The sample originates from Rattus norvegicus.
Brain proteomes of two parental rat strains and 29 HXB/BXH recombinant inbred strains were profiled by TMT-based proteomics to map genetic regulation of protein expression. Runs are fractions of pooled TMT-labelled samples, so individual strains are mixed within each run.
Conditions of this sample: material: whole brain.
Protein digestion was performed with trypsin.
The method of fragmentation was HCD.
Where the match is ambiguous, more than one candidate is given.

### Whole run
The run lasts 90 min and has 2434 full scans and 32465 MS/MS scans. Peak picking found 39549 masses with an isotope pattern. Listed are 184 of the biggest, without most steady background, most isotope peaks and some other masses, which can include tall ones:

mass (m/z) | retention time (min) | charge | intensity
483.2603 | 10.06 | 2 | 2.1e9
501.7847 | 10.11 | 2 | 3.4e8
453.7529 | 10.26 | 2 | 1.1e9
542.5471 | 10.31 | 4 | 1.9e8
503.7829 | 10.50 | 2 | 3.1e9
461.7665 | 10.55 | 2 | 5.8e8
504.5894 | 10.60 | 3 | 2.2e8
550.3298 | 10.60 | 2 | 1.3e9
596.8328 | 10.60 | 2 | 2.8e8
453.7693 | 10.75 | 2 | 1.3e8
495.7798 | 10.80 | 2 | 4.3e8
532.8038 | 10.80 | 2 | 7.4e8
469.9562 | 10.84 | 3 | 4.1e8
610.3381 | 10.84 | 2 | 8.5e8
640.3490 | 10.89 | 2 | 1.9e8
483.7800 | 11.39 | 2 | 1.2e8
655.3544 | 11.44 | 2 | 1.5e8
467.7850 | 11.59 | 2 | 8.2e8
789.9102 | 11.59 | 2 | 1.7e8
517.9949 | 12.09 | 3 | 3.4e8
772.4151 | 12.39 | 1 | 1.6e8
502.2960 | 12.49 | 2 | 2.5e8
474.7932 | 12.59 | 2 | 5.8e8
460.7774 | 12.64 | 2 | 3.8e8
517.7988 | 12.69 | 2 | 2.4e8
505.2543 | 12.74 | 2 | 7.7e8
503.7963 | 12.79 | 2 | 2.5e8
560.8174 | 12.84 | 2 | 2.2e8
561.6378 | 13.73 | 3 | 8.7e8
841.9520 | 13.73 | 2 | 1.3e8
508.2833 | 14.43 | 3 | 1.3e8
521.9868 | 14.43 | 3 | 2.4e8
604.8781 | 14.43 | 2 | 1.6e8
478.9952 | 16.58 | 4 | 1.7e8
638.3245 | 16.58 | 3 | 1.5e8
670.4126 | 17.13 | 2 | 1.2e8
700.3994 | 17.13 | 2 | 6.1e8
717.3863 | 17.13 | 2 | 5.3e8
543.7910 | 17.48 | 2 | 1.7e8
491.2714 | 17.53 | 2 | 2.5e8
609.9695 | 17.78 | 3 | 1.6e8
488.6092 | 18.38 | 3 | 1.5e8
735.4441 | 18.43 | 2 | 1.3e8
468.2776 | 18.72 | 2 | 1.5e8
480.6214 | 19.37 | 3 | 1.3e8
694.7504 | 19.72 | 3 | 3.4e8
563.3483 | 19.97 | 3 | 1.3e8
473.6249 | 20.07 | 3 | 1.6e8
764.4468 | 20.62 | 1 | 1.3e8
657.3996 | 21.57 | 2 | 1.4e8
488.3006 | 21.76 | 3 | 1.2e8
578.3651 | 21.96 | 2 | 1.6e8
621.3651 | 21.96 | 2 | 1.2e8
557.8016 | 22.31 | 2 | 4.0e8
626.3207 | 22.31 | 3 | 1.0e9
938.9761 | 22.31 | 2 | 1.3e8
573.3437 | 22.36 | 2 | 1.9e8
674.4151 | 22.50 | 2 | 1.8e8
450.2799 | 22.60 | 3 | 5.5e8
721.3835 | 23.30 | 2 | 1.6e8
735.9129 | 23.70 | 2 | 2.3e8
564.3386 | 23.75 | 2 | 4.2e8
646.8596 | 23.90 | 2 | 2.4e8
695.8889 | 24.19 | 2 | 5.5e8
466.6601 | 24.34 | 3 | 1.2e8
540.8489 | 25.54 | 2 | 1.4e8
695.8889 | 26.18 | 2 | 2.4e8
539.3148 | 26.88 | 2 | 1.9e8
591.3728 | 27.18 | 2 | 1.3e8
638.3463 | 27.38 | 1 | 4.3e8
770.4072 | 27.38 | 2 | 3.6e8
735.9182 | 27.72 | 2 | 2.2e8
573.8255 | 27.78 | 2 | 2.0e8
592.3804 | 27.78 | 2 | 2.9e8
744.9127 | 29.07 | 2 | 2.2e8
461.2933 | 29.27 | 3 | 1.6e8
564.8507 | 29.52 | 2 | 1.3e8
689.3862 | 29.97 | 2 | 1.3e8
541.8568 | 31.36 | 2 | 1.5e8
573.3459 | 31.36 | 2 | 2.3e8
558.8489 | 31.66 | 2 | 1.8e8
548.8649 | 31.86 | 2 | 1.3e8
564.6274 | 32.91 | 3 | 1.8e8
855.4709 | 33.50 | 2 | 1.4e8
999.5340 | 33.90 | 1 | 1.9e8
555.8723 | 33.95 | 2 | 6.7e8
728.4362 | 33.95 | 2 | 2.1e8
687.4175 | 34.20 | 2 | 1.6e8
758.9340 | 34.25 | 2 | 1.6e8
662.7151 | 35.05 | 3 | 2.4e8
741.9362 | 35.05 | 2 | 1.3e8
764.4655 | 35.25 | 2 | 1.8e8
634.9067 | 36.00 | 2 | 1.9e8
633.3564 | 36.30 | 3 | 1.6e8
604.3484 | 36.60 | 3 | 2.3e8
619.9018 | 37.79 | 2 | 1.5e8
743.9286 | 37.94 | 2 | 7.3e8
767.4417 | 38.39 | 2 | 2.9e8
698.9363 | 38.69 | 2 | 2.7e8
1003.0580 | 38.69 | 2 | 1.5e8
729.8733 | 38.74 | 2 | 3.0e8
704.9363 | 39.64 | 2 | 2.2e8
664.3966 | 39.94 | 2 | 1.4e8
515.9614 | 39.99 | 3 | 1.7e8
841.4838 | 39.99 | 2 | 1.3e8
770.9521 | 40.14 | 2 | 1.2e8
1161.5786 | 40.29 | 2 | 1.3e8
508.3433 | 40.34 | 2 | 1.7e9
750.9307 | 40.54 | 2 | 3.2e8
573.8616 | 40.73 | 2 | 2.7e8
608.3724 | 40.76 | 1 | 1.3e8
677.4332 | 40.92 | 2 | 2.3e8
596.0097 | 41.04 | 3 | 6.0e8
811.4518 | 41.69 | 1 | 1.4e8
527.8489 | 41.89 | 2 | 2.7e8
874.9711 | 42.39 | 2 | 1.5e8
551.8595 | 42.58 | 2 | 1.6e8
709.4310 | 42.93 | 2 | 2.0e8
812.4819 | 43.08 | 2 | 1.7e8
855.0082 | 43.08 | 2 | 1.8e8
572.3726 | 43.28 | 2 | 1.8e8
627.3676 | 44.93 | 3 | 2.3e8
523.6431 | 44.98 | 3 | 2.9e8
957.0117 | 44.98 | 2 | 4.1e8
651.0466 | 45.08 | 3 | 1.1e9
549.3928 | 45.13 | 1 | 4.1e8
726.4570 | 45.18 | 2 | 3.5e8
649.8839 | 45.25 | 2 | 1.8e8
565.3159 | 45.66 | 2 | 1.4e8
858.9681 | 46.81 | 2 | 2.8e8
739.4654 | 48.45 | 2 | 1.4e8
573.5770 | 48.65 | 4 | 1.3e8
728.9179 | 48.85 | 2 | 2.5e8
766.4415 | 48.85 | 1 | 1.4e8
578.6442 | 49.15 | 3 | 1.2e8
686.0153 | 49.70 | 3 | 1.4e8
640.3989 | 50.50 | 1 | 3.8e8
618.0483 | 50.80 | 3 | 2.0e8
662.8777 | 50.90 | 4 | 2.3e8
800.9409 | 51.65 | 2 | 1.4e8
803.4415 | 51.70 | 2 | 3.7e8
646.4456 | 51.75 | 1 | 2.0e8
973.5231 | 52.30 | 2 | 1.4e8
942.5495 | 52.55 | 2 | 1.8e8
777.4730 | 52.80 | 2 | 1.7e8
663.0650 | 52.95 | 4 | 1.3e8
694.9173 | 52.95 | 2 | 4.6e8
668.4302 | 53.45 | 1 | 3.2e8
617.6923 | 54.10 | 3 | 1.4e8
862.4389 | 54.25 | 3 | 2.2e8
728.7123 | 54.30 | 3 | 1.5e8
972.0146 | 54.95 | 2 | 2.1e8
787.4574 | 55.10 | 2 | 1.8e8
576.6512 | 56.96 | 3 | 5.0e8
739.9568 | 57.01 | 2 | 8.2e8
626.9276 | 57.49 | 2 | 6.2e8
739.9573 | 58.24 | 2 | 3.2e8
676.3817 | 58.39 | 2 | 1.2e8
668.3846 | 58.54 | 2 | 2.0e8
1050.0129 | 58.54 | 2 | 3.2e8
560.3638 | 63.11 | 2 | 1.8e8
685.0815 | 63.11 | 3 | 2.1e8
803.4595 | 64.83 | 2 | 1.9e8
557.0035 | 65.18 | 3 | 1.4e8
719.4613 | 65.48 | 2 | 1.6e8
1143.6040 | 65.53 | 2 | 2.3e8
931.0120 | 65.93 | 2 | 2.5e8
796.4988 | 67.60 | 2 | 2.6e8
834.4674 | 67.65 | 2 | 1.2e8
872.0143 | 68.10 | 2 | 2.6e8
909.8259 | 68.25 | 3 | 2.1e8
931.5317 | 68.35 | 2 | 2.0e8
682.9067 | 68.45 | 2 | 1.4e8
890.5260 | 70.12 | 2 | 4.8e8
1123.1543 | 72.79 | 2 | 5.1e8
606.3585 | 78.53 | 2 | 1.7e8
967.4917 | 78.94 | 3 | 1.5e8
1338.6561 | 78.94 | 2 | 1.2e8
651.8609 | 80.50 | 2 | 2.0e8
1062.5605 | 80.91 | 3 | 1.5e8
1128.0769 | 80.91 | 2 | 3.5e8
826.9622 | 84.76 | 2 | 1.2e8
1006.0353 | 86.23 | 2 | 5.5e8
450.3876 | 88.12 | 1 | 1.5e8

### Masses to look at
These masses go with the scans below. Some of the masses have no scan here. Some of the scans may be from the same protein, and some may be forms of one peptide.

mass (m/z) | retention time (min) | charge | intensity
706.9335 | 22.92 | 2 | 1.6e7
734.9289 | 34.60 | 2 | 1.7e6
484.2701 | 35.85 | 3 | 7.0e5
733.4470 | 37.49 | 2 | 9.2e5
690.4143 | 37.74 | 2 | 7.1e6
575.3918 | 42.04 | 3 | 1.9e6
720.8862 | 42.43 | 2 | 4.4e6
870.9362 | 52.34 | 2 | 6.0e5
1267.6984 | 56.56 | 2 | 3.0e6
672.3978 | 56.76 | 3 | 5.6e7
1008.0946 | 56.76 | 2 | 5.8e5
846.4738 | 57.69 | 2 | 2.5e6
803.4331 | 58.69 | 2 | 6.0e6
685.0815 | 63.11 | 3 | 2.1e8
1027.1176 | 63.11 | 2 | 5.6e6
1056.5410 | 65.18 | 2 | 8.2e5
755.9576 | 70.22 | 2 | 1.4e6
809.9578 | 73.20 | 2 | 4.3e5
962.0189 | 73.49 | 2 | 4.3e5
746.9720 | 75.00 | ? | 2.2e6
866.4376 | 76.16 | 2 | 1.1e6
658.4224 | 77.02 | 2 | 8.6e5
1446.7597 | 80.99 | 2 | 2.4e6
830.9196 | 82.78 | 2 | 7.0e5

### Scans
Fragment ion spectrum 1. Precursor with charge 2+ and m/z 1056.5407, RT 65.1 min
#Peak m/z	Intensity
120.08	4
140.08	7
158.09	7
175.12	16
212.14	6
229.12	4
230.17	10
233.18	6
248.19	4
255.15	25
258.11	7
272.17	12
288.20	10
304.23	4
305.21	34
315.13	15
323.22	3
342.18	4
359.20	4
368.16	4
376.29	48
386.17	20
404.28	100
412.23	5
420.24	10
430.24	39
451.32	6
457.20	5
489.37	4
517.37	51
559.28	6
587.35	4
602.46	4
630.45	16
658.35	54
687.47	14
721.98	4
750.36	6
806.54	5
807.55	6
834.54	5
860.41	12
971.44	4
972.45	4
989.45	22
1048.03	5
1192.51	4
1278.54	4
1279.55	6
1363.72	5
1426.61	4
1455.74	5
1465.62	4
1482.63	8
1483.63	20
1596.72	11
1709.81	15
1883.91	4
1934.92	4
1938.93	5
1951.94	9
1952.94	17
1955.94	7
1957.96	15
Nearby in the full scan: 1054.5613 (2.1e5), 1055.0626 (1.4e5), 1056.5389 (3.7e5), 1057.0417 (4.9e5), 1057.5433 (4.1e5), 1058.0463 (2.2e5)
Hits:
- [TMTpro]-VLLGFSSDESDVEASPR, probability 99%
Source protein: Inner nuclear membrane protein Man1 (Lemd3, A0A8I6GK62)
Assigned peaks: Imm-F (120.08), y1-NH3 (158.09), y1 (175.12), internal VE (229.12), y2-NH3 (255.15), y2 (272.17), cleaved tag (305.21), y3-NH3 (342.18), y3 (359.20), a1 (376.29), b1 (404.28), y4-H2O (412.23), y4 (430.24), a2 (489.37), b2 (517.37), y5 (559.28), a3 (602.46), b3 (630.45), y6 (658.35), b4 (687.47), a5 (806.54), b5 (834.54), y8 (860.41), y9-H2O (971.44), y9-H2O isotope (972.45), y9 (989.45), parent-NH3^2 (1048.03), y12 (1278.54), y12 isotope (1279.55), y14 (1482.63)

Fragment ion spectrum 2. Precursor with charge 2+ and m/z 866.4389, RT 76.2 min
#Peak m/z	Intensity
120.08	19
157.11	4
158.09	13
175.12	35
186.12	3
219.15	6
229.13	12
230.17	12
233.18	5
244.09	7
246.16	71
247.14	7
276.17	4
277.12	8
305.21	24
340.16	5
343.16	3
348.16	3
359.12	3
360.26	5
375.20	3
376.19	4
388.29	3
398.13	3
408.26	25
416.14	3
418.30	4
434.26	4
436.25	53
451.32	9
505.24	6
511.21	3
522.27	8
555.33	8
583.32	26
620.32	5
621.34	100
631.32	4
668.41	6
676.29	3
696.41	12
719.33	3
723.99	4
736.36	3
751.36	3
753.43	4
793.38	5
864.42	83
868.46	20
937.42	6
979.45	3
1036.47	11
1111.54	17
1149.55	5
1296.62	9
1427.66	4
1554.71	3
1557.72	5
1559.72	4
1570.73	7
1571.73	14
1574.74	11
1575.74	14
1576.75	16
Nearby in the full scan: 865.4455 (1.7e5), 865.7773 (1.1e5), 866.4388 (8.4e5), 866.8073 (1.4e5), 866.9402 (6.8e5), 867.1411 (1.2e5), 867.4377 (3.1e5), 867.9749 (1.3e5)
Hits:
- [TMTpro]-MFLGDAGDVFEAR, probability 99%
Source protein: Nucleoporin p58/p45 (Nup58, P70581)
Assigned peaks: Imm-F (120.08), y1-H2O (157.11), y1-NH3 (158.09), y1 (175.12), internal VF-CO (219.15), y2-NH3 (229.13), internal GDA (244.09), y2 (246.16), internal VF (247.14), internal FE (277.12), cleaved tag (305.21), internal AGDV (343.16), internal FEA (348.16), internal DAGD (359.12), y3 (375.20), internal VFE (376.19), a1 (408.26), b1 (436.25), y4-NH3 (505.24), y4 (522.27), a2 (555.33), b2 (583.32), y5 (621.34), a3 (668.41), b3 (696.41), y6-NH3 (719.33), y6 (736.36), b4 (753.43), y7 (793.38), y8 (864.42), b5 (868.46), y9 (979.45), y10 (1036.47), b8 (1111.54), y11 (1149.55), y12 (1296.62)

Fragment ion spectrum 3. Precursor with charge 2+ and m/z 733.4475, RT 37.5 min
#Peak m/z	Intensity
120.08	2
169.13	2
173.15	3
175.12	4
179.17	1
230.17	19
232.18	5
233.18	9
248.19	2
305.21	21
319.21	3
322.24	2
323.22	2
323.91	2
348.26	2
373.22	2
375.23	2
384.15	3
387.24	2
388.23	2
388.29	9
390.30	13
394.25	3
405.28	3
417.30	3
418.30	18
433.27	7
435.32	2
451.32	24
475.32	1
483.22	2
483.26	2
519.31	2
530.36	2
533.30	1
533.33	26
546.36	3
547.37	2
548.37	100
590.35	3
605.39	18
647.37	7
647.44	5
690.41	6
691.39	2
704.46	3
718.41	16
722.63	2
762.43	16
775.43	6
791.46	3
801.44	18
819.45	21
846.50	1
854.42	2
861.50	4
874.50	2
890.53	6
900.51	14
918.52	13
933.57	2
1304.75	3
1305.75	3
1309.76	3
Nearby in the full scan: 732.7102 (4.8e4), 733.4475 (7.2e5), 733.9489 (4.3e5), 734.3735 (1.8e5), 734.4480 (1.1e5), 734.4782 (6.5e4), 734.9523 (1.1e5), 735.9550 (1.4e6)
Hits:
- [TMTpro]-LDGGATVPK[TMTpro], probability 99%
Source protein: Capping protein regulator and myosin 1 linker 1 (Carmil1, A0A8I6A2B1)
Assigned peaks: cleaved tag (305.21), a1 (390.30), b1 (418.30), y1 (451.32), y2-H2O (530.36), b2 (533.33), y2 (548.37), b3 (590.35), b4 (647.37), y3 (647.44), a5 (690.41), b5 (718.41), a6 (791.46), b6-H2O (801.44), b6 (819.45), a7 (890.53), b7-H2O (900.51), b7 (918.52), y7 (933.57)

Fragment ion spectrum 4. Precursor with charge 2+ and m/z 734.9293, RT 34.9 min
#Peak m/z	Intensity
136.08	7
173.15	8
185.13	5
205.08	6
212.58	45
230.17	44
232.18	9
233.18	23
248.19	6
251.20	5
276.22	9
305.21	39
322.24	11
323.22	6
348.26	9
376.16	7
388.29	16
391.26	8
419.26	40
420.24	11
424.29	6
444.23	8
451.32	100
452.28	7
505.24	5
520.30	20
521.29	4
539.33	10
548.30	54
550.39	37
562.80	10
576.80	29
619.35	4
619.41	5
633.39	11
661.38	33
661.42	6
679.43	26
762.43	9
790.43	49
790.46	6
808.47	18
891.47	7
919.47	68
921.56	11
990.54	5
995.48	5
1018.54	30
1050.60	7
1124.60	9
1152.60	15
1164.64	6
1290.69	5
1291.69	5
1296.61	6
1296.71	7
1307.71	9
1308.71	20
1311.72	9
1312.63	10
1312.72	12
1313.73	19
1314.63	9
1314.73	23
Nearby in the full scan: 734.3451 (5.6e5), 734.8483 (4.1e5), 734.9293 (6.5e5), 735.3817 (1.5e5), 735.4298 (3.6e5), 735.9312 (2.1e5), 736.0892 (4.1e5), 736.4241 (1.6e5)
Hits:
- [TMTpro]-NELEEVK[TMTpro], probability 99%
Source protein: A-kinase anchor inhibitor 1 (Akain1, A0A0G2JY13)
Assigned peaks: cleaved tag (305.21), a1 (391.26), b1 (419.26), y1 (451.32), a2 (520.30), b2 (548.30), y2 (550.39), a3 (633.39), b3 (661.38), y3-H2O (661.42), y3 (679.43), a4 (762.43), b4 (790.43), y4-H2O (790.46), y4 (808.47), a5 (891.47), b5 (919.47), y5 (921.56), a6 (990.54), b6 (1018.54), y6 (1050.60)

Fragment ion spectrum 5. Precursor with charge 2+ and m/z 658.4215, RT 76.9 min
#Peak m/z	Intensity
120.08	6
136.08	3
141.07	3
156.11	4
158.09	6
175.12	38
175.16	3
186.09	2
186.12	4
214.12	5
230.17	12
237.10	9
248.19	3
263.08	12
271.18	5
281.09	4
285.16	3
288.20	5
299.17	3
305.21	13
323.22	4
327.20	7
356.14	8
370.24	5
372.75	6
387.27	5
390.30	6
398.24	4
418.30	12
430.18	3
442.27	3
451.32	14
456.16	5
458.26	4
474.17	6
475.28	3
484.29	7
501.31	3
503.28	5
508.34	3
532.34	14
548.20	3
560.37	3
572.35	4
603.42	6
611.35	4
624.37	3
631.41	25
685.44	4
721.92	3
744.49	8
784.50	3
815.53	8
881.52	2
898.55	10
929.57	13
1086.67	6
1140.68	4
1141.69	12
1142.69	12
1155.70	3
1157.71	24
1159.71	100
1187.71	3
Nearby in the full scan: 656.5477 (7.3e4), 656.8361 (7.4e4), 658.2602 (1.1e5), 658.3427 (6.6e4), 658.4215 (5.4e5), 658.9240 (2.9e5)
Hits:
- [TMTpro]-LNVLANVIR, probability 99%
Source protein: 2-oxoglutarate dehydrogenase-like, mitochondrial (Ogdhl, D3ZQD3) (or a close relative)
Assigned peaks: y1-NH3 (158.09), y1 (175.12), y2-NH3 (271.18), internal ANV (285.16), y2 (288.20), internal LAN (299.17), cleaved tag (305.21), internal NVL (327.20), y3-NH3 (370.24), y3 (387.27), a1 (390.30), internal NVLA (398.24), b1 (418.30), y4-NH3 (484.29), y4 (501.31), b2 (532.34), y5 (572.35), a3 (603.42), b3 (631.41), y6 (685.44), b4 (744.49), y7 (784.50), b5 (815.53), y8-NH3 (881.52), y8 (898.55), b6 (929.57)

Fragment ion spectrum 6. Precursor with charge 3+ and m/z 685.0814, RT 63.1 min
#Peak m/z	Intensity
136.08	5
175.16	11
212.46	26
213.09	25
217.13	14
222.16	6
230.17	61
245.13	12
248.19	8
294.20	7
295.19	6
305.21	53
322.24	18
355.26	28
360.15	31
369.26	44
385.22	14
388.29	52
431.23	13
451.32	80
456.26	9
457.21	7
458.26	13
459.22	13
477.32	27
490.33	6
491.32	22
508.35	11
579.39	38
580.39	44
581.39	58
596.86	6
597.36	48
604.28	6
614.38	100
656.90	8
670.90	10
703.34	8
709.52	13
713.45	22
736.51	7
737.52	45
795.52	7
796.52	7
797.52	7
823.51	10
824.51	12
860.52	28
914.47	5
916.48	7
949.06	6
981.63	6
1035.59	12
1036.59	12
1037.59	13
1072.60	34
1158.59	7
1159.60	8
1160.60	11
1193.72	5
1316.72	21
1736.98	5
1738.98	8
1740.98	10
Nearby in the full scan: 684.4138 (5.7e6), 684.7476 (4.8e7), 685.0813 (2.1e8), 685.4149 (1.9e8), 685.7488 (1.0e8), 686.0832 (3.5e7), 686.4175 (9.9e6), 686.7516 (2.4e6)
Hits:
- [TMTpro]-K[TMTpro]PFPDFVYK[TMTpro], probability 99%
Source protein: Dihydropyrimidinase-related protein 2 (Dpysl2, P47942)
Assigned peaks: Imm-Y (136.08), cleaved tag (305.21), internal FPD (360.15), b1^2 (369.26), y1 (451.32), internal PFPD (457.21), internal PDFV (459.22), b3^2 (491.32), b5^2 (597.36), internal PFPDF (604.28), y2 (614.38), b6^2 (670.90), internal PFPDFV (703.34), a1 (709.52), y3 (713.45), b1 (737.52), y4 (860.52), b3 (981.63), y6 (1072.60), b5 (1193.72), y8 (1316.72)

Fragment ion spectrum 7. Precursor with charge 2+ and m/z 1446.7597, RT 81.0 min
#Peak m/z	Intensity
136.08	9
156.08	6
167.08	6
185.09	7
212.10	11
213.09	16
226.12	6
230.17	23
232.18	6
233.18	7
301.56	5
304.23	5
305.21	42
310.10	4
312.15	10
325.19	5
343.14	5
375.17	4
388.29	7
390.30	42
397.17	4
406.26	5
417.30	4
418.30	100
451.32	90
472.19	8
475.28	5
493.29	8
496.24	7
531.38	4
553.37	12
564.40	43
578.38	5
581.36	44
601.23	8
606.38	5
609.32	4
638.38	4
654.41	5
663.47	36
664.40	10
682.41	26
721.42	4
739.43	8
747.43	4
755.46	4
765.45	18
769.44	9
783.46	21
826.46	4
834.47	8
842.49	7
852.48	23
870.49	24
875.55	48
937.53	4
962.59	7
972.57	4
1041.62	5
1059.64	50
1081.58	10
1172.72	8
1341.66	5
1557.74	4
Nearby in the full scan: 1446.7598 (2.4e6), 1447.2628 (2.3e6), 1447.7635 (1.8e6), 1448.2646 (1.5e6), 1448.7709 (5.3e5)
Hits:
- [TMTpro]-LYTTSPNMEESYLPSPDVLK[TMTpro], probability 99%
Source protein: Phosphoinositide phospholipase C (Plcl2, F1M324)
Assigned peaks: Imm-Y (136.08), internal SP-H2O (167.08), internal SP (185.09), internal PN (212.10), internal PD (213.09), cleaved tag (305.21), internal PDV (312.15), internal PNM (343.14), a1 (390.30), internal PSPD (397.17), b1 (418.30), y1 (451.32), internal PNME (472.19), internal PSPDV (496.24), a2 (553.37), y2 (564.40), b2 (581.36), internal PNMEE (601.23), internal PSPDVL (609.32), a3 (654.41), y3 (663.47), b3-H2O (664.40), b3 (682.41), a4 (755.46), b4-H2O (765.45), b4 (783.46), a5 (842.49), b5-H2O (852.48), b5 (870.49), y5 (875.55), y6 (962.59), y7-H2O (1041.62), y7 (1059.64), b7 (1081.58), y8 (1172.72), b9 (1341.66), b11 (1557.74)

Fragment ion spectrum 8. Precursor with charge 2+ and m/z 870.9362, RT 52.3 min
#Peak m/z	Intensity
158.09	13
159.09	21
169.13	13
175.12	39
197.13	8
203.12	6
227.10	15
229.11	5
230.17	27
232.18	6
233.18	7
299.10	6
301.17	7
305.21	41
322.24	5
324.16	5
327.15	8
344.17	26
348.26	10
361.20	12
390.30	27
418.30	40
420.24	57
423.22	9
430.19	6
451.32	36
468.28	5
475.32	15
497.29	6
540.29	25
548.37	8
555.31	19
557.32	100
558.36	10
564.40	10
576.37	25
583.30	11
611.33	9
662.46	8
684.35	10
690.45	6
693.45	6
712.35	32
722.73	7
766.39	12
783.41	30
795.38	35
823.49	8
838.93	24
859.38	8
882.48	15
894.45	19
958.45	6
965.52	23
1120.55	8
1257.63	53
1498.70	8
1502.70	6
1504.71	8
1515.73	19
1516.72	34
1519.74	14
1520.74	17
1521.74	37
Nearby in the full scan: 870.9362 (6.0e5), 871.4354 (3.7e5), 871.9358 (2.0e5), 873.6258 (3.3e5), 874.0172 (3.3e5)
Hits:
- [TMTpro]-DYEM[Oxidation]VPEPVWR, probability 99%
Source protein: ubiquitinyl hydrolase 1 (Usp32, A0ABK0LXJ2)
Assigned peaks: y1-NH3 (158.09), Imm-W (159.09), y1 (175.12), cleaved tag (305.21), internal PEP (324.16), y2-NH3 (344.17), y2 (361.20), b1 (420.24), internal VPEP (423.22), y4-NH3 (540.29), a2 (555.31), y4 (557.32), b2 (583.30), a3 (684.35), b3 (712.35), y6-NH3 (766.39), y6 (783.41), b4-CH4SO (795.38), parent-CH4SO^2 (838.93), b4 (859.38), y7 (882.48), b5-CH4SO (894.45), b5 (958.45), y8-CH4SO (965.52), b7-CH4SO (1120.55), y10-CH4SO (1257.63)

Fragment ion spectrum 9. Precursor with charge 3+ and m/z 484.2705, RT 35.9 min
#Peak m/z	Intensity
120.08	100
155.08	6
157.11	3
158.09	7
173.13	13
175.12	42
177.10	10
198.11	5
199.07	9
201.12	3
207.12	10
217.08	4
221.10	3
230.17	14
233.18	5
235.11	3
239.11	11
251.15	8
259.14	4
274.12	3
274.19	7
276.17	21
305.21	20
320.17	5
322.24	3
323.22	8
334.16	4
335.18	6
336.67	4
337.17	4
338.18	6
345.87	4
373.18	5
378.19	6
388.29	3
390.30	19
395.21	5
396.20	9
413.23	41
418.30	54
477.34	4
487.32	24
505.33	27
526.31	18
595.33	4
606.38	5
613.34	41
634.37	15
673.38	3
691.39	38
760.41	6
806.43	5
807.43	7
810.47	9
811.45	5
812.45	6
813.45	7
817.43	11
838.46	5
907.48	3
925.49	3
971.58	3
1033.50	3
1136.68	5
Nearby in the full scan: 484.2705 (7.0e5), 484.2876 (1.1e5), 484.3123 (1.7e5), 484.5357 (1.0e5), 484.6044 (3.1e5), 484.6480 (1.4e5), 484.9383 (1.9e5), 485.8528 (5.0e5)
Hits:
- [TMTpro]-LSEGFSIHTR, probability 99%
Source protein: Proteasome subunit beta type-1 (Psmb1, P18421)
Assigned peaks: Imm-F (120.08), y1-H2O (157.11), y1-NH3 (158.09), internal SI-CO (173.13), y1 (175.12), y3-H2O^2 (198.11), internal SE-H2O (199.07), internal SI (201.12), y3^2 (207.12), internal SE (217.08), internal HT-H2O (221.10), internal FS (235.11), internal HT (239.11), internal IH (251.15), y2-NH3 (259.14), y2 (276.17), cleaved tag (305.21), internal SIH-H2O (320.17), internal SIH (338.18), a1 (390.30), y3-H2O (395.21), y3-NH3 (396.20), y3 (413.23), b1 (418.30), a2 (477.34), b2-H2O (487.32), b2 (505.33), y4 (526.31), y5-H2O (595.33), a3 (606.38), y5 (613.34), b3 (634.37), b4-H2O (673.38), b4 (691.39), y6 (760.41), a5 (810.47), y7 (817.43), b5 (838.46), b6-H2O (907.48), b6 (925.49), y9 (1033.50)

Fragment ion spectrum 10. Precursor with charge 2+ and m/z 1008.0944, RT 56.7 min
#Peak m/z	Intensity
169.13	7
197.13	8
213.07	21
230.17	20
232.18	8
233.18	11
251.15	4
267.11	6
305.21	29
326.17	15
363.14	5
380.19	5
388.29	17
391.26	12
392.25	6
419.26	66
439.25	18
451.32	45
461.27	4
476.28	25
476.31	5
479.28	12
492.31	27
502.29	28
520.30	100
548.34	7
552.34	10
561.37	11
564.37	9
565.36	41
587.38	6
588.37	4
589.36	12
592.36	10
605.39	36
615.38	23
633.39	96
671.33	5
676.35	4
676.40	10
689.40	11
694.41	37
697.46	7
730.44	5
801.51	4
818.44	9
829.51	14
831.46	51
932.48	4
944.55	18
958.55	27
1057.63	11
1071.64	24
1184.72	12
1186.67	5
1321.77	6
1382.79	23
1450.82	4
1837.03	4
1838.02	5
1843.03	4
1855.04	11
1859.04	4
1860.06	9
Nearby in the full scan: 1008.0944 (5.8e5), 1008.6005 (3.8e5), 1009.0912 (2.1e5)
Hits:
- [TMTpro]-NTLPVELLHENK[TMTpro], probability 99%
Source protein: Reticulon-3 (Rtn3, Q6RJR6)
Assigned peaks: internal PV-CO (169.13), internal PV (197.13), internal LH (251.15), internal HE (267.11), cleaved tag (305.21), internal PVE (326.17), internal LHE (380.19), a1 (391.26), b1 (419.26), internal LPVE (439.25), y1 (451.32), a2 (492.31), b2-H2O (502.29), b2 (520.30), y2-NH3 (548.34), internal PVELL (552.34), y2 (565.36), a3 (605.39), b3-H2O (615.38), b3 (633.39), y3-H2O (676.40), internal PVELLH (689.40), y3 (694.41), b4 (730.44), a5 (801.51), b5 (829.51), y4 (831.46), y5 (944.55), b6 (958.55), y6 (1057.63), b7 (1071.64), b8 (1184.72), y7 (1186.67), b9 (1321.77), y9 (1382.79), b10 (1450.82)

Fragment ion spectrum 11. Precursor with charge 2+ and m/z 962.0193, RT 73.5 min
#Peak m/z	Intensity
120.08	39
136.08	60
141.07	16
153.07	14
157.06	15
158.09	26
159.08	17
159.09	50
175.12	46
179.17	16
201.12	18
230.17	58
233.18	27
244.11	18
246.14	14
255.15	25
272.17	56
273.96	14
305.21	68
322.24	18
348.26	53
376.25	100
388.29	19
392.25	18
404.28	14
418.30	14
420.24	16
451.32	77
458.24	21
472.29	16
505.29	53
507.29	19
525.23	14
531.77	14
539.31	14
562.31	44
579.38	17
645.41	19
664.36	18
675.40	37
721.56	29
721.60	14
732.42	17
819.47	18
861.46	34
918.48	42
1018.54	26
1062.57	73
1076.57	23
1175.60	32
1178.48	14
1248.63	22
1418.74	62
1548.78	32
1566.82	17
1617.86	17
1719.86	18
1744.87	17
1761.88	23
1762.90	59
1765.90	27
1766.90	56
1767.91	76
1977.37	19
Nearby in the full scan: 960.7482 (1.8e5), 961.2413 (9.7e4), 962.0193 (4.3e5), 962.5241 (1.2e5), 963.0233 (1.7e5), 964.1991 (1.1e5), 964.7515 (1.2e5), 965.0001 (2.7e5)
Hits:
- [TMTpro]-AEGLGEGWAIYVTPR, probability 99%
Source protein: Torsin-1A-interacting protein 1 (Tor1aip1, Q5PQX1)
Assigned peaks: Imm-Y (136.08), y1-NH3 (158.09), Imm-W (159.09), y1 (175.12), internal VT (201.12), internal GW (244.11), y2-NH3 (255.15), y2 (272.17), cleaved tag (305.21), a1 (348.26), b1 (376.25), y4 (472.29), b2 (505.29), b3 (562.31), b4 (675.40), b5 (732.42), y7 (819.47), b6 (861.46), b7 (918.48), y9 (1062.57), b9 (1175.60), y11 (1248.63), y13 (1418.74)

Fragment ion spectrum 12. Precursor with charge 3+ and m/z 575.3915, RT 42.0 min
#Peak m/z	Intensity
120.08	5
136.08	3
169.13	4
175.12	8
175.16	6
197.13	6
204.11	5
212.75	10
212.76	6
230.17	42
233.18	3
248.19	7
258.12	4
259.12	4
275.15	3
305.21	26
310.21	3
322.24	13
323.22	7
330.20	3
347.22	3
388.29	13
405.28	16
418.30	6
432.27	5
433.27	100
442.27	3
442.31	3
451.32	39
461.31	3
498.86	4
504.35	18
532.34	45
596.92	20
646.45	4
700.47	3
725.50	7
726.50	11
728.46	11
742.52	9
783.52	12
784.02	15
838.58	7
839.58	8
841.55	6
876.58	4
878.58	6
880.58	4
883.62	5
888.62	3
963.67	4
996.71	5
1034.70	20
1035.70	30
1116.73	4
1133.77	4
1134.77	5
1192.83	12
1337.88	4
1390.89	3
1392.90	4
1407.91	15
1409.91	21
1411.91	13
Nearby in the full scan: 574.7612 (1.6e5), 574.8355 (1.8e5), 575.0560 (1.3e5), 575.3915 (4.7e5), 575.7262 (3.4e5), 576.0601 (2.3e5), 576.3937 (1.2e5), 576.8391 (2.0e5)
Hits:
- [TMTpro]-QVPVLK[TMTpro]K[TMTpro], probability 98%
Source protein: 2-oxoglutarate dehydrogenase-like, mitochondrial (Ogdhl, D3ZQD3)
Assigned peaks: internal VP-CO (169.13), internal VP (197.13), cleaved tag (305.21), internal PVL (310.21), a1 (405.28), b1 (433.27), y2^2 (442.31), y1 (451.32), y3^2 (498.86), a2 (504.35), b2 (532.34), y5^2 (596.92), y6^2 (646.45), a4 (700.47), b4 (728.46), internal PVLK[TMTpro] (742.52), b5 (841.55), y2 (883.62), y3 (996.71), y5 (1192.83)

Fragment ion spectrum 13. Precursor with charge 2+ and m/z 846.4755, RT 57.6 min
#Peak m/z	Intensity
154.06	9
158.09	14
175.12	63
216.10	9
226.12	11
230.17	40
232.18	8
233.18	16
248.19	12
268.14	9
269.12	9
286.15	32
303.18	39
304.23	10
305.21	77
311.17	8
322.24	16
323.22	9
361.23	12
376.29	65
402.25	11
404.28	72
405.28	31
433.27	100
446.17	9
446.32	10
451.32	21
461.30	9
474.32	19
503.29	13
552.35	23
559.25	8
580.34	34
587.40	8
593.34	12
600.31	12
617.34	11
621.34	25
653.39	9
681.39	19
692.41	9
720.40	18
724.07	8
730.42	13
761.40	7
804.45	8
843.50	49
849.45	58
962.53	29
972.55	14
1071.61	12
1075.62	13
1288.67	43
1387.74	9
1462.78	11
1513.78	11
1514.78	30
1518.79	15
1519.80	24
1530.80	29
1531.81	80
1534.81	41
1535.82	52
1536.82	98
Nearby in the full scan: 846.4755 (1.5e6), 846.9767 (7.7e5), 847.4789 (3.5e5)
Hits:
- [TMTpro]-VGC[Carbamidomethyl]VELLNTVQR, probability 99%
Source protein: Metallophosphoesterase MPPED2 (Mpped2, B1WBP0)
Assigned peaks: y1-NH3 (158.09), y1 (175.12), y2-NH3 (286.15), y2 (303.18), cleaved tag (305.21), a1 (376.29), y3 (402.25), b1 (404.28), internal GC[Carbamidomethyl]VE (446.17), b2 (461.30), y4 (503.29), a3 (593.34), y5-NH3 (600.31), y5 (617.34), b3 (621.34), a4 (692.41), b4 (720.40), y6 (730.42), y7 (843.50), b5 (849.45), b6 (962.53), y8 (972.55), y9 (1071.61), b7 (1075.62), y11 (1288.67)

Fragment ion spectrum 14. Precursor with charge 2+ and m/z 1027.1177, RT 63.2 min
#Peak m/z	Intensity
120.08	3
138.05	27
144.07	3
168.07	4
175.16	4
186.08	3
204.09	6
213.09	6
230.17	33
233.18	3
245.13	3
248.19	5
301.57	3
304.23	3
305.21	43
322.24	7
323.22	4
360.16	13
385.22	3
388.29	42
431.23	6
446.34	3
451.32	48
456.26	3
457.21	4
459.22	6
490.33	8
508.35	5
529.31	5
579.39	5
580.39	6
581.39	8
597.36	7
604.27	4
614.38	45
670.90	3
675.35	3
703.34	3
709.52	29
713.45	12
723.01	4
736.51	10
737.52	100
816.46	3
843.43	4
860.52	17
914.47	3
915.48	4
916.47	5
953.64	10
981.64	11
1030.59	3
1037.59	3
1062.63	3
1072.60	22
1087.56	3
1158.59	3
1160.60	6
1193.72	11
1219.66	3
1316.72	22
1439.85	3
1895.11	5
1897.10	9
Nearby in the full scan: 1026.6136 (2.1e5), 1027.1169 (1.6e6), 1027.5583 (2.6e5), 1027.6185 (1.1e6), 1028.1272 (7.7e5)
The same neutral mass as scan 6, at another charge and at about the same time. The peaks in common include scan 6's b5^2, b6^2, y1, y2, y3, y4, y6 and y8.
Hits:
- [TMTpro]-K[TMTpro]PFPDFVYK[TMTpro], probability 99%
Source protein: Dihydropyrimidinase-related protein 2 (Dpysl2, P47942)
Assigned peaks: Imm-F (120.08), internal PD (213.09), internal PF (245.13), cleaved tag (305.21), internal FPD (360.16), y1 (451.32), internal PFPD (457.21), internal PDFV (459.22), b5^2 (597.36), internal PFPDF (604.27), y2 (614.38), b6^2 (670.90), internal PFPDFV (703.34), a1 (709.52), y3 (713.45), b1 (737.52), y4 (860.52), a3 (953.64), b3 (981.64), y6 (1072.60), b5 (1193.72), y7 (1219.66), y8 (1316.72), b7 (1439.85)

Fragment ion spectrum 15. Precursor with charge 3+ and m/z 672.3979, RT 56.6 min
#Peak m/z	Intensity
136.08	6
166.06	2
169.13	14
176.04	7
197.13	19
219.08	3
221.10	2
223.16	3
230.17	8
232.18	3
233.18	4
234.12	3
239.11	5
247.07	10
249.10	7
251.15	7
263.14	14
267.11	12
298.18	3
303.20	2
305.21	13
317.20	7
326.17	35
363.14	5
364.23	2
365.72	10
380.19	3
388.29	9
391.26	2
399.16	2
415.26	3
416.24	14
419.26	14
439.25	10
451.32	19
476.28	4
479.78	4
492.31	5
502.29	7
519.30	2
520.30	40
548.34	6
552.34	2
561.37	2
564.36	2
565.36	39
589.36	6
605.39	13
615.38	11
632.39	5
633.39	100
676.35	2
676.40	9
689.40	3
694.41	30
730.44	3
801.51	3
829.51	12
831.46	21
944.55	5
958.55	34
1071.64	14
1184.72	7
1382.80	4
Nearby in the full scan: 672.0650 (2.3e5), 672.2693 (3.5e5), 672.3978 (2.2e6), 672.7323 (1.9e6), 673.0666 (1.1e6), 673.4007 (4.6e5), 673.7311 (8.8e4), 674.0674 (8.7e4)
Same neutral mass as scan 10, in a different charge state and at about the same time. Shared peaks include that scan's b7, b8, y1, y2, y3, y4, y5 and y9.
Hits:
- [TMTpro]-NTLPVELLHENK[TMTpro], probability 99%
Source protein: Reticulon-3 (Rtn3, Q6RJR6)
Assigned peaks: internal PV-CO (169.13), internal PV (197.13), internal LH-CO (223.16), internal HE-CO (239.11), internal HE-H2O (249.10), internal LH (251.15), internal HE (267.11), cleaved tag (305.21), internal PVE (326.17), internal LLH (364.23), internal LHE (380.19), a1 (391.26), y4^2 (416.24), b1 (419.26), internal LPVE (439.25), y1 (451.32), a2 (492.31), b2-H2O (502.29), b2 (520.30), y2-NH3 (548.34), internal PVELL (552.34), y2 (565.36), a3 (605.39), b3-H2O (615.38), b3 (633.39), y3-H2O (676.40), internal PVELLH (689.40), y3 (694.41), b4 (730.44), a5 (801.51), b5 (829.51), y4 (831.46), y5 (944.55), b6 (958.55), b7 (1071.64), b8 (1184.72), y9 (1382.80)

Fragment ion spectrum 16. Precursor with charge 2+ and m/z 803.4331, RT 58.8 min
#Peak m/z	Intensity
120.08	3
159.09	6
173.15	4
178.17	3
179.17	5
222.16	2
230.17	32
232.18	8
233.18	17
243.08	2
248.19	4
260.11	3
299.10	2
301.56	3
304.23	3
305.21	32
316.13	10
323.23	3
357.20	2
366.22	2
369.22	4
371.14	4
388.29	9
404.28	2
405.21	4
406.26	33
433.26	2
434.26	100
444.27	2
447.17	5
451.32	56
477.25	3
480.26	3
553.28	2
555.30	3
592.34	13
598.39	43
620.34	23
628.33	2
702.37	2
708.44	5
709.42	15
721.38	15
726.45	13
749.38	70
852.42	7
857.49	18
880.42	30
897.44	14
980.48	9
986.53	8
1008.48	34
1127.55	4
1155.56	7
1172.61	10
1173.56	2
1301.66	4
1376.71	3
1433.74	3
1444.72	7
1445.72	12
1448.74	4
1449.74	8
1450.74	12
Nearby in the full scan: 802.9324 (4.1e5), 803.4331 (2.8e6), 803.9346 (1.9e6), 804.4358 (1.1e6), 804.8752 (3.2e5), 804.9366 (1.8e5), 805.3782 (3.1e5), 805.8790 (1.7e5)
Hits:
- [TMTpro]-EWEMQFK[TMTpro], probability 99%
Source protein: Membrane-associated progesterone receptor component 2 (Pgrmc2, Q5XIU9)
Assigned peaks: Imm-F (120.08), Imm-W (159.09), internal MQ (260.11), cleaved tag (305.21), internal WE (316.13), a1 (406.26), b1 (434.26), internal WEM (447.17), y1 (451.32), a2 (592.34), y2 (598.39), b2 (620.34), y3-H2O (708.44), y3-NH3 (709.42), a3 (721.38), y3 (726.45), b3 (749.38), a4 (852.42), y4 (857.49), b4 (880.42), a5 (980.48), y5 (986.53), b5 (1008.48), a6 (1127.55), b6 (1155.56), y6 (1172.61)

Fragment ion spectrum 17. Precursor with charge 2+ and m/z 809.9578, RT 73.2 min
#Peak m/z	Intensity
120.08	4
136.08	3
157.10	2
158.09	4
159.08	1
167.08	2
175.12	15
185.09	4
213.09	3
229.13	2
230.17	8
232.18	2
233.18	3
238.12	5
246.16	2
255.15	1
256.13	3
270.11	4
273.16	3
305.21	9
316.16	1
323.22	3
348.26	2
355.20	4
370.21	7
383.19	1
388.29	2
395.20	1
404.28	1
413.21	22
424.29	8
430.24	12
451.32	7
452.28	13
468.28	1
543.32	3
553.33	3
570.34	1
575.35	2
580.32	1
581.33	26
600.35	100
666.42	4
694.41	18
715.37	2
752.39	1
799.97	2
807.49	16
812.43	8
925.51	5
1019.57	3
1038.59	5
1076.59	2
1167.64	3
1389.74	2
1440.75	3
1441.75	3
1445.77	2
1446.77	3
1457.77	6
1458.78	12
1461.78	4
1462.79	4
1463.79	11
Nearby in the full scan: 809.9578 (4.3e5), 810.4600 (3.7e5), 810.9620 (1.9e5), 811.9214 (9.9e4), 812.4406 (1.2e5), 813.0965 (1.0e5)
Hits:
- [TMTpro]-FEILPDGLPSAR, probability 99%
Source protein: FERM domain-containing protein 6 (Frmd6, Q8VII0)
Assigned peaks: Imm-F (120.08), internal PS-CO (157.10), y1-NH3 (158.09), internal SA (159.08), internal PS-H2O (167.08), y1 (175.12), internal PS (185.09), internal PD (213.09), y2-NH3 (229.13), internal PSA-H2O (238.12), y2 (246.16), internal PSA (256.13), internal PDG (270.11), cleaved tag (305.21), y3-NH3 (316.16), internal GLPS (355.20), internal LPDG (383.19), y4-NH3 (413.21), a1 (424.29), y4 (430.24), b1 (452.28), y5 (543.32), a2 (553.33), b2 (581.33), y6 (600.35), a3 (666.42), b3 (694.41), y7 (715.37), b4 (807.49), y8 (812.43), y9 (925.51), b6 (1019.57), y10 (1038.59), b7 (1076.59), y11 (1167.64)

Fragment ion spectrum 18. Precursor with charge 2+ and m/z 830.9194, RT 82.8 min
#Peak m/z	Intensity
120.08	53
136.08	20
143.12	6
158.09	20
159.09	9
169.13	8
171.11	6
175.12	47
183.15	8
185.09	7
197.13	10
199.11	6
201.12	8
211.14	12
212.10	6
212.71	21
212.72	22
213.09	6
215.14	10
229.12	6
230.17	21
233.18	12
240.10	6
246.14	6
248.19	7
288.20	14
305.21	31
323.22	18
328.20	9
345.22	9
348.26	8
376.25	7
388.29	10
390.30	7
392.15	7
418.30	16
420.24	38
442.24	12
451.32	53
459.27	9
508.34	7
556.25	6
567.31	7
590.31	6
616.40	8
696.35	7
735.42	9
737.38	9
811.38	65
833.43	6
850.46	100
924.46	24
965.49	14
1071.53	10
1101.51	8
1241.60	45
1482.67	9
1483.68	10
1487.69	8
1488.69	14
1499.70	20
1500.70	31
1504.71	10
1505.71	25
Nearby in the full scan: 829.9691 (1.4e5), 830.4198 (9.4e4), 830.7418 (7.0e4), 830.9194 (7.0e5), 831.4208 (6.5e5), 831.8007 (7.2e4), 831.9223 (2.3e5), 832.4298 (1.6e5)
Hits:
- [TMTpro]-DFEDIFMNGLR, probability 99%
Source protein: Interferon-induced, double-stranded RNA-activated protein kinase (Eif2ak2, Q63184)
Assigned peaks: Imm-F (120.08), internal GL-CO (143.12), y1-NH3 (158.09), internal GL (171.11), y1 (175.12), internal DI-CO (201.12), internal DI (229.12), y2 (288.20), cleaved tag (305.21), y3-NH3 (328.20), y3 (345.22), internal FED (392.15), b1 (420.24), y4-NH3 (442.24), y4 (459.27), b2 (567.31), y5 (590.31), b3 (696.35), y6 (737.38), b4 (811.38), y7-NH3 (833.43), y7 (850.46), b5 (924.46), y8 (965.49), b6 (1071.53), y10 (1241.60)

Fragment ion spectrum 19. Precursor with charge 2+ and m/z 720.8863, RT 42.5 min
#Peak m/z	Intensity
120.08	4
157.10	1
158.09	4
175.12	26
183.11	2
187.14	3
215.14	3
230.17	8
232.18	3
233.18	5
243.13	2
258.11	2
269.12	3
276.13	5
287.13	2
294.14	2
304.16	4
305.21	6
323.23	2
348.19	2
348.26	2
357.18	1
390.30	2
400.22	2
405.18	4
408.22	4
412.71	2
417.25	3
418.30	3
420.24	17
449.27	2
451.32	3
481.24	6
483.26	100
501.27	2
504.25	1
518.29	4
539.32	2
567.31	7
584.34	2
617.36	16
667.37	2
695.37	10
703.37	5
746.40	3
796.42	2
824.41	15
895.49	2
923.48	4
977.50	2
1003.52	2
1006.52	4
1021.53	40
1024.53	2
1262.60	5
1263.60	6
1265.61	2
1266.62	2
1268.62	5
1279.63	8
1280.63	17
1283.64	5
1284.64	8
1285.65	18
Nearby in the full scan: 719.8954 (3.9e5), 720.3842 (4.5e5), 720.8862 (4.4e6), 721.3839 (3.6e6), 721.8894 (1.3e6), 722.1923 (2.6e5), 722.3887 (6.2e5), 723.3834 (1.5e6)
Hits:
- [TMTpro]-DFQEVTLER, probability 99%
Source protein: Cytosolic iron-sulfur assembly component 3 (Ciao3, Q5BK18)
Assigned peaks: Imm-F (120.08), y1-NH3 (158.09), y1 (175.12), internal TL-CO (187.14), internal TL (215.14), internal LE (243.13), internal QE (258.11), internal FQ (276.13), y2-NH3 (287.13), y2 (304.16), cleaved tag (305.21), internal QEV (357.18), y3-NH3 (400.22), internal FQE (405.18), y3 (417.25), b1 (420.24), y4-NH3 (501.27), internal FQEV (504.25), y4 (518.29), a2 (539.32), b2 (567.31), y5 (617.36), a3 (667.37), b3 (695.37), y6 (746.40), a4 (796.42), b4 (824.41), a5 (895.49), b5 (923.48), y8-H2O (1003.52), b6-H2O (1006.52), y8 (1021.53), b6 (1024.53)

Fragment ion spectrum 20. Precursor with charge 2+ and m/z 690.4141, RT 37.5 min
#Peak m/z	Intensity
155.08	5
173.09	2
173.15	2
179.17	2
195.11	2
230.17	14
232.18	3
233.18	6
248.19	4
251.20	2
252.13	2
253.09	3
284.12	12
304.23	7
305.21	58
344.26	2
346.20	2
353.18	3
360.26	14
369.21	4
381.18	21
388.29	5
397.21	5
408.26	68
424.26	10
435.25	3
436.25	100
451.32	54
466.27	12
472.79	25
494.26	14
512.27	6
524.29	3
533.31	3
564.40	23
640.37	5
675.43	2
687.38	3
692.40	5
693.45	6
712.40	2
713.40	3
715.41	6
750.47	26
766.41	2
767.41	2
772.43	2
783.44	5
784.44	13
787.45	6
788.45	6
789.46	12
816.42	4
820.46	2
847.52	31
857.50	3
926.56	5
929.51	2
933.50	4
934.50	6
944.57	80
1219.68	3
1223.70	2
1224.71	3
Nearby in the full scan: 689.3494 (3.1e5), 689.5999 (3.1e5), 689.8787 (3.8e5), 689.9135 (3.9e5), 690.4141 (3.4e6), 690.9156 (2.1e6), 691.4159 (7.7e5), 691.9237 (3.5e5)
Hits:
- [TMTpro]-MPPGEIK[TMTpro], probability 99%
Source protein: NADH dehydrogenase [ubiquinone] iron-sulfur protein 2, mitochondrial (Ndufs2, Q641Y2)
Assigned peaks: internal PG (155.08), internal PP (195.11), internal PPG (252.13), internal PGE (284.12), cleaved tag (305.21), internal PPGE (381.18), internal PGEI (397.21), a1 (408.26), y5^2 (424.26), b1 (436.25), y1 (451.32), y6^2 (472.79), internal PPGEI (494.26), b2 (533.31), y2 (564.40), y3-H2O (675.43), b4 (687.38), y3 (693.45), y4 (750.47), b5 (816.42), y5 (847.52), y6-H2O (926.56), b6 (929.51), y6 (944.57)

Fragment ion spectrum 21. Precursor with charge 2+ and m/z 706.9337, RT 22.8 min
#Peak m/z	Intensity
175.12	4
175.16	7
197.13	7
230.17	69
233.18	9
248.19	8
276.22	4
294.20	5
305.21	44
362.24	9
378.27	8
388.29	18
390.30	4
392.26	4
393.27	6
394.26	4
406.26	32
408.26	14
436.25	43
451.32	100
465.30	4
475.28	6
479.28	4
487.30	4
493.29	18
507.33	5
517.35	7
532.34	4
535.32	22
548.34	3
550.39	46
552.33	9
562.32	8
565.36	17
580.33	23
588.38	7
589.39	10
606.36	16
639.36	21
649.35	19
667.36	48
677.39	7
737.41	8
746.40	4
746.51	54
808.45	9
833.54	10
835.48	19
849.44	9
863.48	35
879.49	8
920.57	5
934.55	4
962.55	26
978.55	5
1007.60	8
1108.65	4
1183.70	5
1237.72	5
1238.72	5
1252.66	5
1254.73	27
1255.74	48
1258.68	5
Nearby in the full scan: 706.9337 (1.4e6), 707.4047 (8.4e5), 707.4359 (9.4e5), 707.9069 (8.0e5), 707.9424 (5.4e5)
Hits:
- [TMTpro]-TSSSPVVK[TMTpro], probability 99%
Source protein: Ig kappa chain C region, A allele (P01836)
Assigned peaks: internal PV (197.13), cleaved tag (305.21), a1 (378.27), b1 (406.26), y1 (451.32), a2 (465.30), b2-H2O (475.28), b2 (493.29), y2 (550.39), a3 (552.33), b3-H2O (562.32), b3 (580.33), a4 (639.36), b4-H2O (649.35), b4 (667.36), b5-H2O (746.40), y4 (746.51), y5 (833.54), a6 (835.48), b6 (863.48), y6 (920.57), a7 (934.55), b7 (962.55), y7 (1007.60)

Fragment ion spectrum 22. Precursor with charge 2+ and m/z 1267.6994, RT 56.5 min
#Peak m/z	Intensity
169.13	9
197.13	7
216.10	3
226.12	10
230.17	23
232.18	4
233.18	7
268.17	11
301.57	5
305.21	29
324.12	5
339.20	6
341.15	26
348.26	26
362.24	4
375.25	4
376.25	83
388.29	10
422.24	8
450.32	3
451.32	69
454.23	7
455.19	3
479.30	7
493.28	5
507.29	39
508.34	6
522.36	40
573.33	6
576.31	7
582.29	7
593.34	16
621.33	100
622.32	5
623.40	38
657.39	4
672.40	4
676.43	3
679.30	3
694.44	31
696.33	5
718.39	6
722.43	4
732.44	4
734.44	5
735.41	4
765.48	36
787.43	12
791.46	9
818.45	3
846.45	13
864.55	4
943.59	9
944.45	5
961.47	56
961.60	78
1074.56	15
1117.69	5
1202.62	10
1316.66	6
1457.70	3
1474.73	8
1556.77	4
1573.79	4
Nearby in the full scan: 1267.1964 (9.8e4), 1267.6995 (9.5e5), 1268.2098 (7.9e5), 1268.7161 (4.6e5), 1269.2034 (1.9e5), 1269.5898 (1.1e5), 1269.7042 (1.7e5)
Hits:
- [TMTpro]-AMNPQDLQNTGVPVAATAK[TMTpro], probability 99%
Source protein: RCG20240, isoform CRA_a (rCG_20240, A6JGQ3)
Assigned peaks: internal VP-CO (169.13), internal VP (197.13), internal NT (216.10), internal PQ (226.12), internal PVA (268.17), cleaved tag (305.21), internal PVAA (339.20), internal PQD (341.15), a1 (348.26), b1 (376.25), y1 (451.32), internal PQDL (454.23), internal NPQD (455.19), a2 (479.30), b2 (507.29), y2 (522.36), internal PQDLQ (582.29), a3 (593.34), b3 (621.33), y3 (623.40), y4-H2O (676.43), y4 (694.44), internal PQDLQN (696.33), b4 (718.39), y5 (765.48), a5 (818.45), b5 (846.45), y6 (864.55), y7-H2O (943.59), b6-NH3 (944.45), b6 (961.47), y7 (961.60), b7 (1074.56), y9 (1117.69), b8 (1202.62), b9 (1316.66), b11-NH3 (1457.70), b11 (1474.73), b12-NH3 (1556.77), b12 (1573.79)

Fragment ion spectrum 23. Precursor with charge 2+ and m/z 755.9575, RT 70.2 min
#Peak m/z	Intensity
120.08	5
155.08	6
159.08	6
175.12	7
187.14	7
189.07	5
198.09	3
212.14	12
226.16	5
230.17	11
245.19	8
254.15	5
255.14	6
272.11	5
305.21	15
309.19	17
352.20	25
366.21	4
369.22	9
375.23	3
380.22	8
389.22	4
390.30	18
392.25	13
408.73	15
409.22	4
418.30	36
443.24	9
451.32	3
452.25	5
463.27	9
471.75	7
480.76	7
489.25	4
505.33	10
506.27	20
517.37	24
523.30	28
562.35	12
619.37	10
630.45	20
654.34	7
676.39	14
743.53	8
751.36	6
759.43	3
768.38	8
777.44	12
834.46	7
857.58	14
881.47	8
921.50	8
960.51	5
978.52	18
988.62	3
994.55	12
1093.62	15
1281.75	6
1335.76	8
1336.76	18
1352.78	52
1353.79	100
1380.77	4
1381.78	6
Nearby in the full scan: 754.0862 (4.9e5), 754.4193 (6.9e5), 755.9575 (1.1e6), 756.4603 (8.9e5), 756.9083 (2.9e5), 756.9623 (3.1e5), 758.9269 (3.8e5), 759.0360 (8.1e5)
Hits:
- [TMTpro]-LVLLNMPGPPR, probability 99%
Source protein: Solute carrier family 12 member 5 (Slc12a5, Q63633)
Assigned peaks: y1 (175.12), y2-NH3 (255.14), cleaved tag (305.21), y3-NH3 (352.20), y3 (369.22), a1 (390.30), y4-NH3 (409.22), b1 (418.30), y5-NH3 (506.27), b2 (517.37), y5 (523.30), b3 (630.45), y6 (654.34), b4 (743.53), y7-NH3 (751.36), y7 (768.38), b5 (857.58), y8 (881.47), b6 (988.62), y9 (994.55), y10 (1093.62)

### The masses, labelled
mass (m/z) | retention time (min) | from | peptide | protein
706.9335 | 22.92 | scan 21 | [TMTpro]-TSSSPVVK[TMTpro] | Ig kappa chain C region, A allele (P01836)
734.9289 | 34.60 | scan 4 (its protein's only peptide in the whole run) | [TMTpro]-NELEEVK[TMTpro] | Akain1 (rests on one peptide)
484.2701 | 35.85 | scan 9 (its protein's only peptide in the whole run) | [TMTpro]-LSEGFSIHTR | Psmb1 (rests on one peptide)
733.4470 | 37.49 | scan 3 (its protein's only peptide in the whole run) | [TMTpro]-LDGGATVPK[TMTpro] | Carmil1 (rests on one peptide)
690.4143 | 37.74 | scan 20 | [TMTpro]-MPPGEIK[TMTpro] | Ndufs2
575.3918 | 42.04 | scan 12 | [TMTpro]-QVPVLK[TMTpro]K[TMTpro] | Ogdhl
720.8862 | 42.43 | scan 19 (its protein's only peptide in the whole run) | [TMTpro]-DFQEVTLER | Ciao3 (rests on one peptide)
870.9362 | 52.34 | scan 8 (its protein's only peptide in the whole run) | [TMTpro]-DYEM[Oxidation]VPEPVWR | Usp32 (rests on one peptide)
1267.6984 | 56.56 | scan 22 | [TMTpro]-AMNPQDLQNTGVPVAATAK[TMTpro] | RCG20240, isoform CRA_a (A6JGQ3)
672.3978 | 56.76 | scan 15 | [TMTpro]-NTLPVELLHENK[TMTpro] | Rtn3
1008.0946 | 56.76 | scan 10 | [TMTpro]-NTLPVELLHENK[TMTpro] | Rtn3
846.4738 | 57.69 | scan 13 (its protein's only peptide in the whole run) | [TMTpro]-VGC[Carbamidomethyl]VELLNTVQR | Mpped2 (rests on one peptide)
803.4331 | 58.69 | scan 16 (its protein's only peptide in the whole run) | [TMTpro]-EWEMQFK[TMTpro] | Pgrmc2 (rests on one peptide)
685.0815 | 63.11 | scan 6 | [TMTpro]-K[TMTpro]PFPDFVYK[TMTpro] | Dpysl2
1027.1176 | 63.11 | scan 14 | [TMTpro]-K[TMTpro]PFPDFVYK[TMTpro] | Dpysl2
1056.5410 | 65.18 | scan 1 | [TMTpro]-VLLGFSSDESDVEASPR | Lemd3
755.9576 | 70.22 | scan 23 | [TMTpro]-LVLLNMPGPPR | Slc12a5
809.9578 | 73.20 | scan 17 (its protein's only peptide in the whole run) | [TMTpro]-FEILPDGLPSAR | Frmd6 (rests on one peptide)
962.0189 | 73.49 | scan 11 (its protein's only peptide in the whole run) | [TMTpro]-AEGLGEGWAIYVTPR | Tor1aip1 (rests on one peptide)
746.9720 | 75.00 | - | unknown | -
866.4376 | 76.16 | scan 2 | [TMTpro]-MFLGDAGDVFEAR | Nup58
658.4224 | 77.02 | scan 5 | [TMTpro]-LNVLANVIR | Ogdhl (or a close relative)
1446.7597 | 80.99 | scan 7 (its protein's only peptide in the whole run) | [TMTpro]-LYTTSPNMEESYLPSPDVLK[TMTpro] | Plcl2 (rests on one peptide)
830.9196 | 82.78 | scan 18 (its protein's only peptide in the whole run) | [TMTpro]-DFEDIFMNGLR | Eif2ak2 (rests on one peptide)

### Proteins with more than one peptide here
- Scans 5 and 12: 2 peptides of 2-oxoglutarate dehydrogenase-like, mitochondrial (Ogdhl, D3ZQD3). These scans cover residues 302-310 and 520-526 of its 1010 residues. 1 of the peptides could also come from a close relative.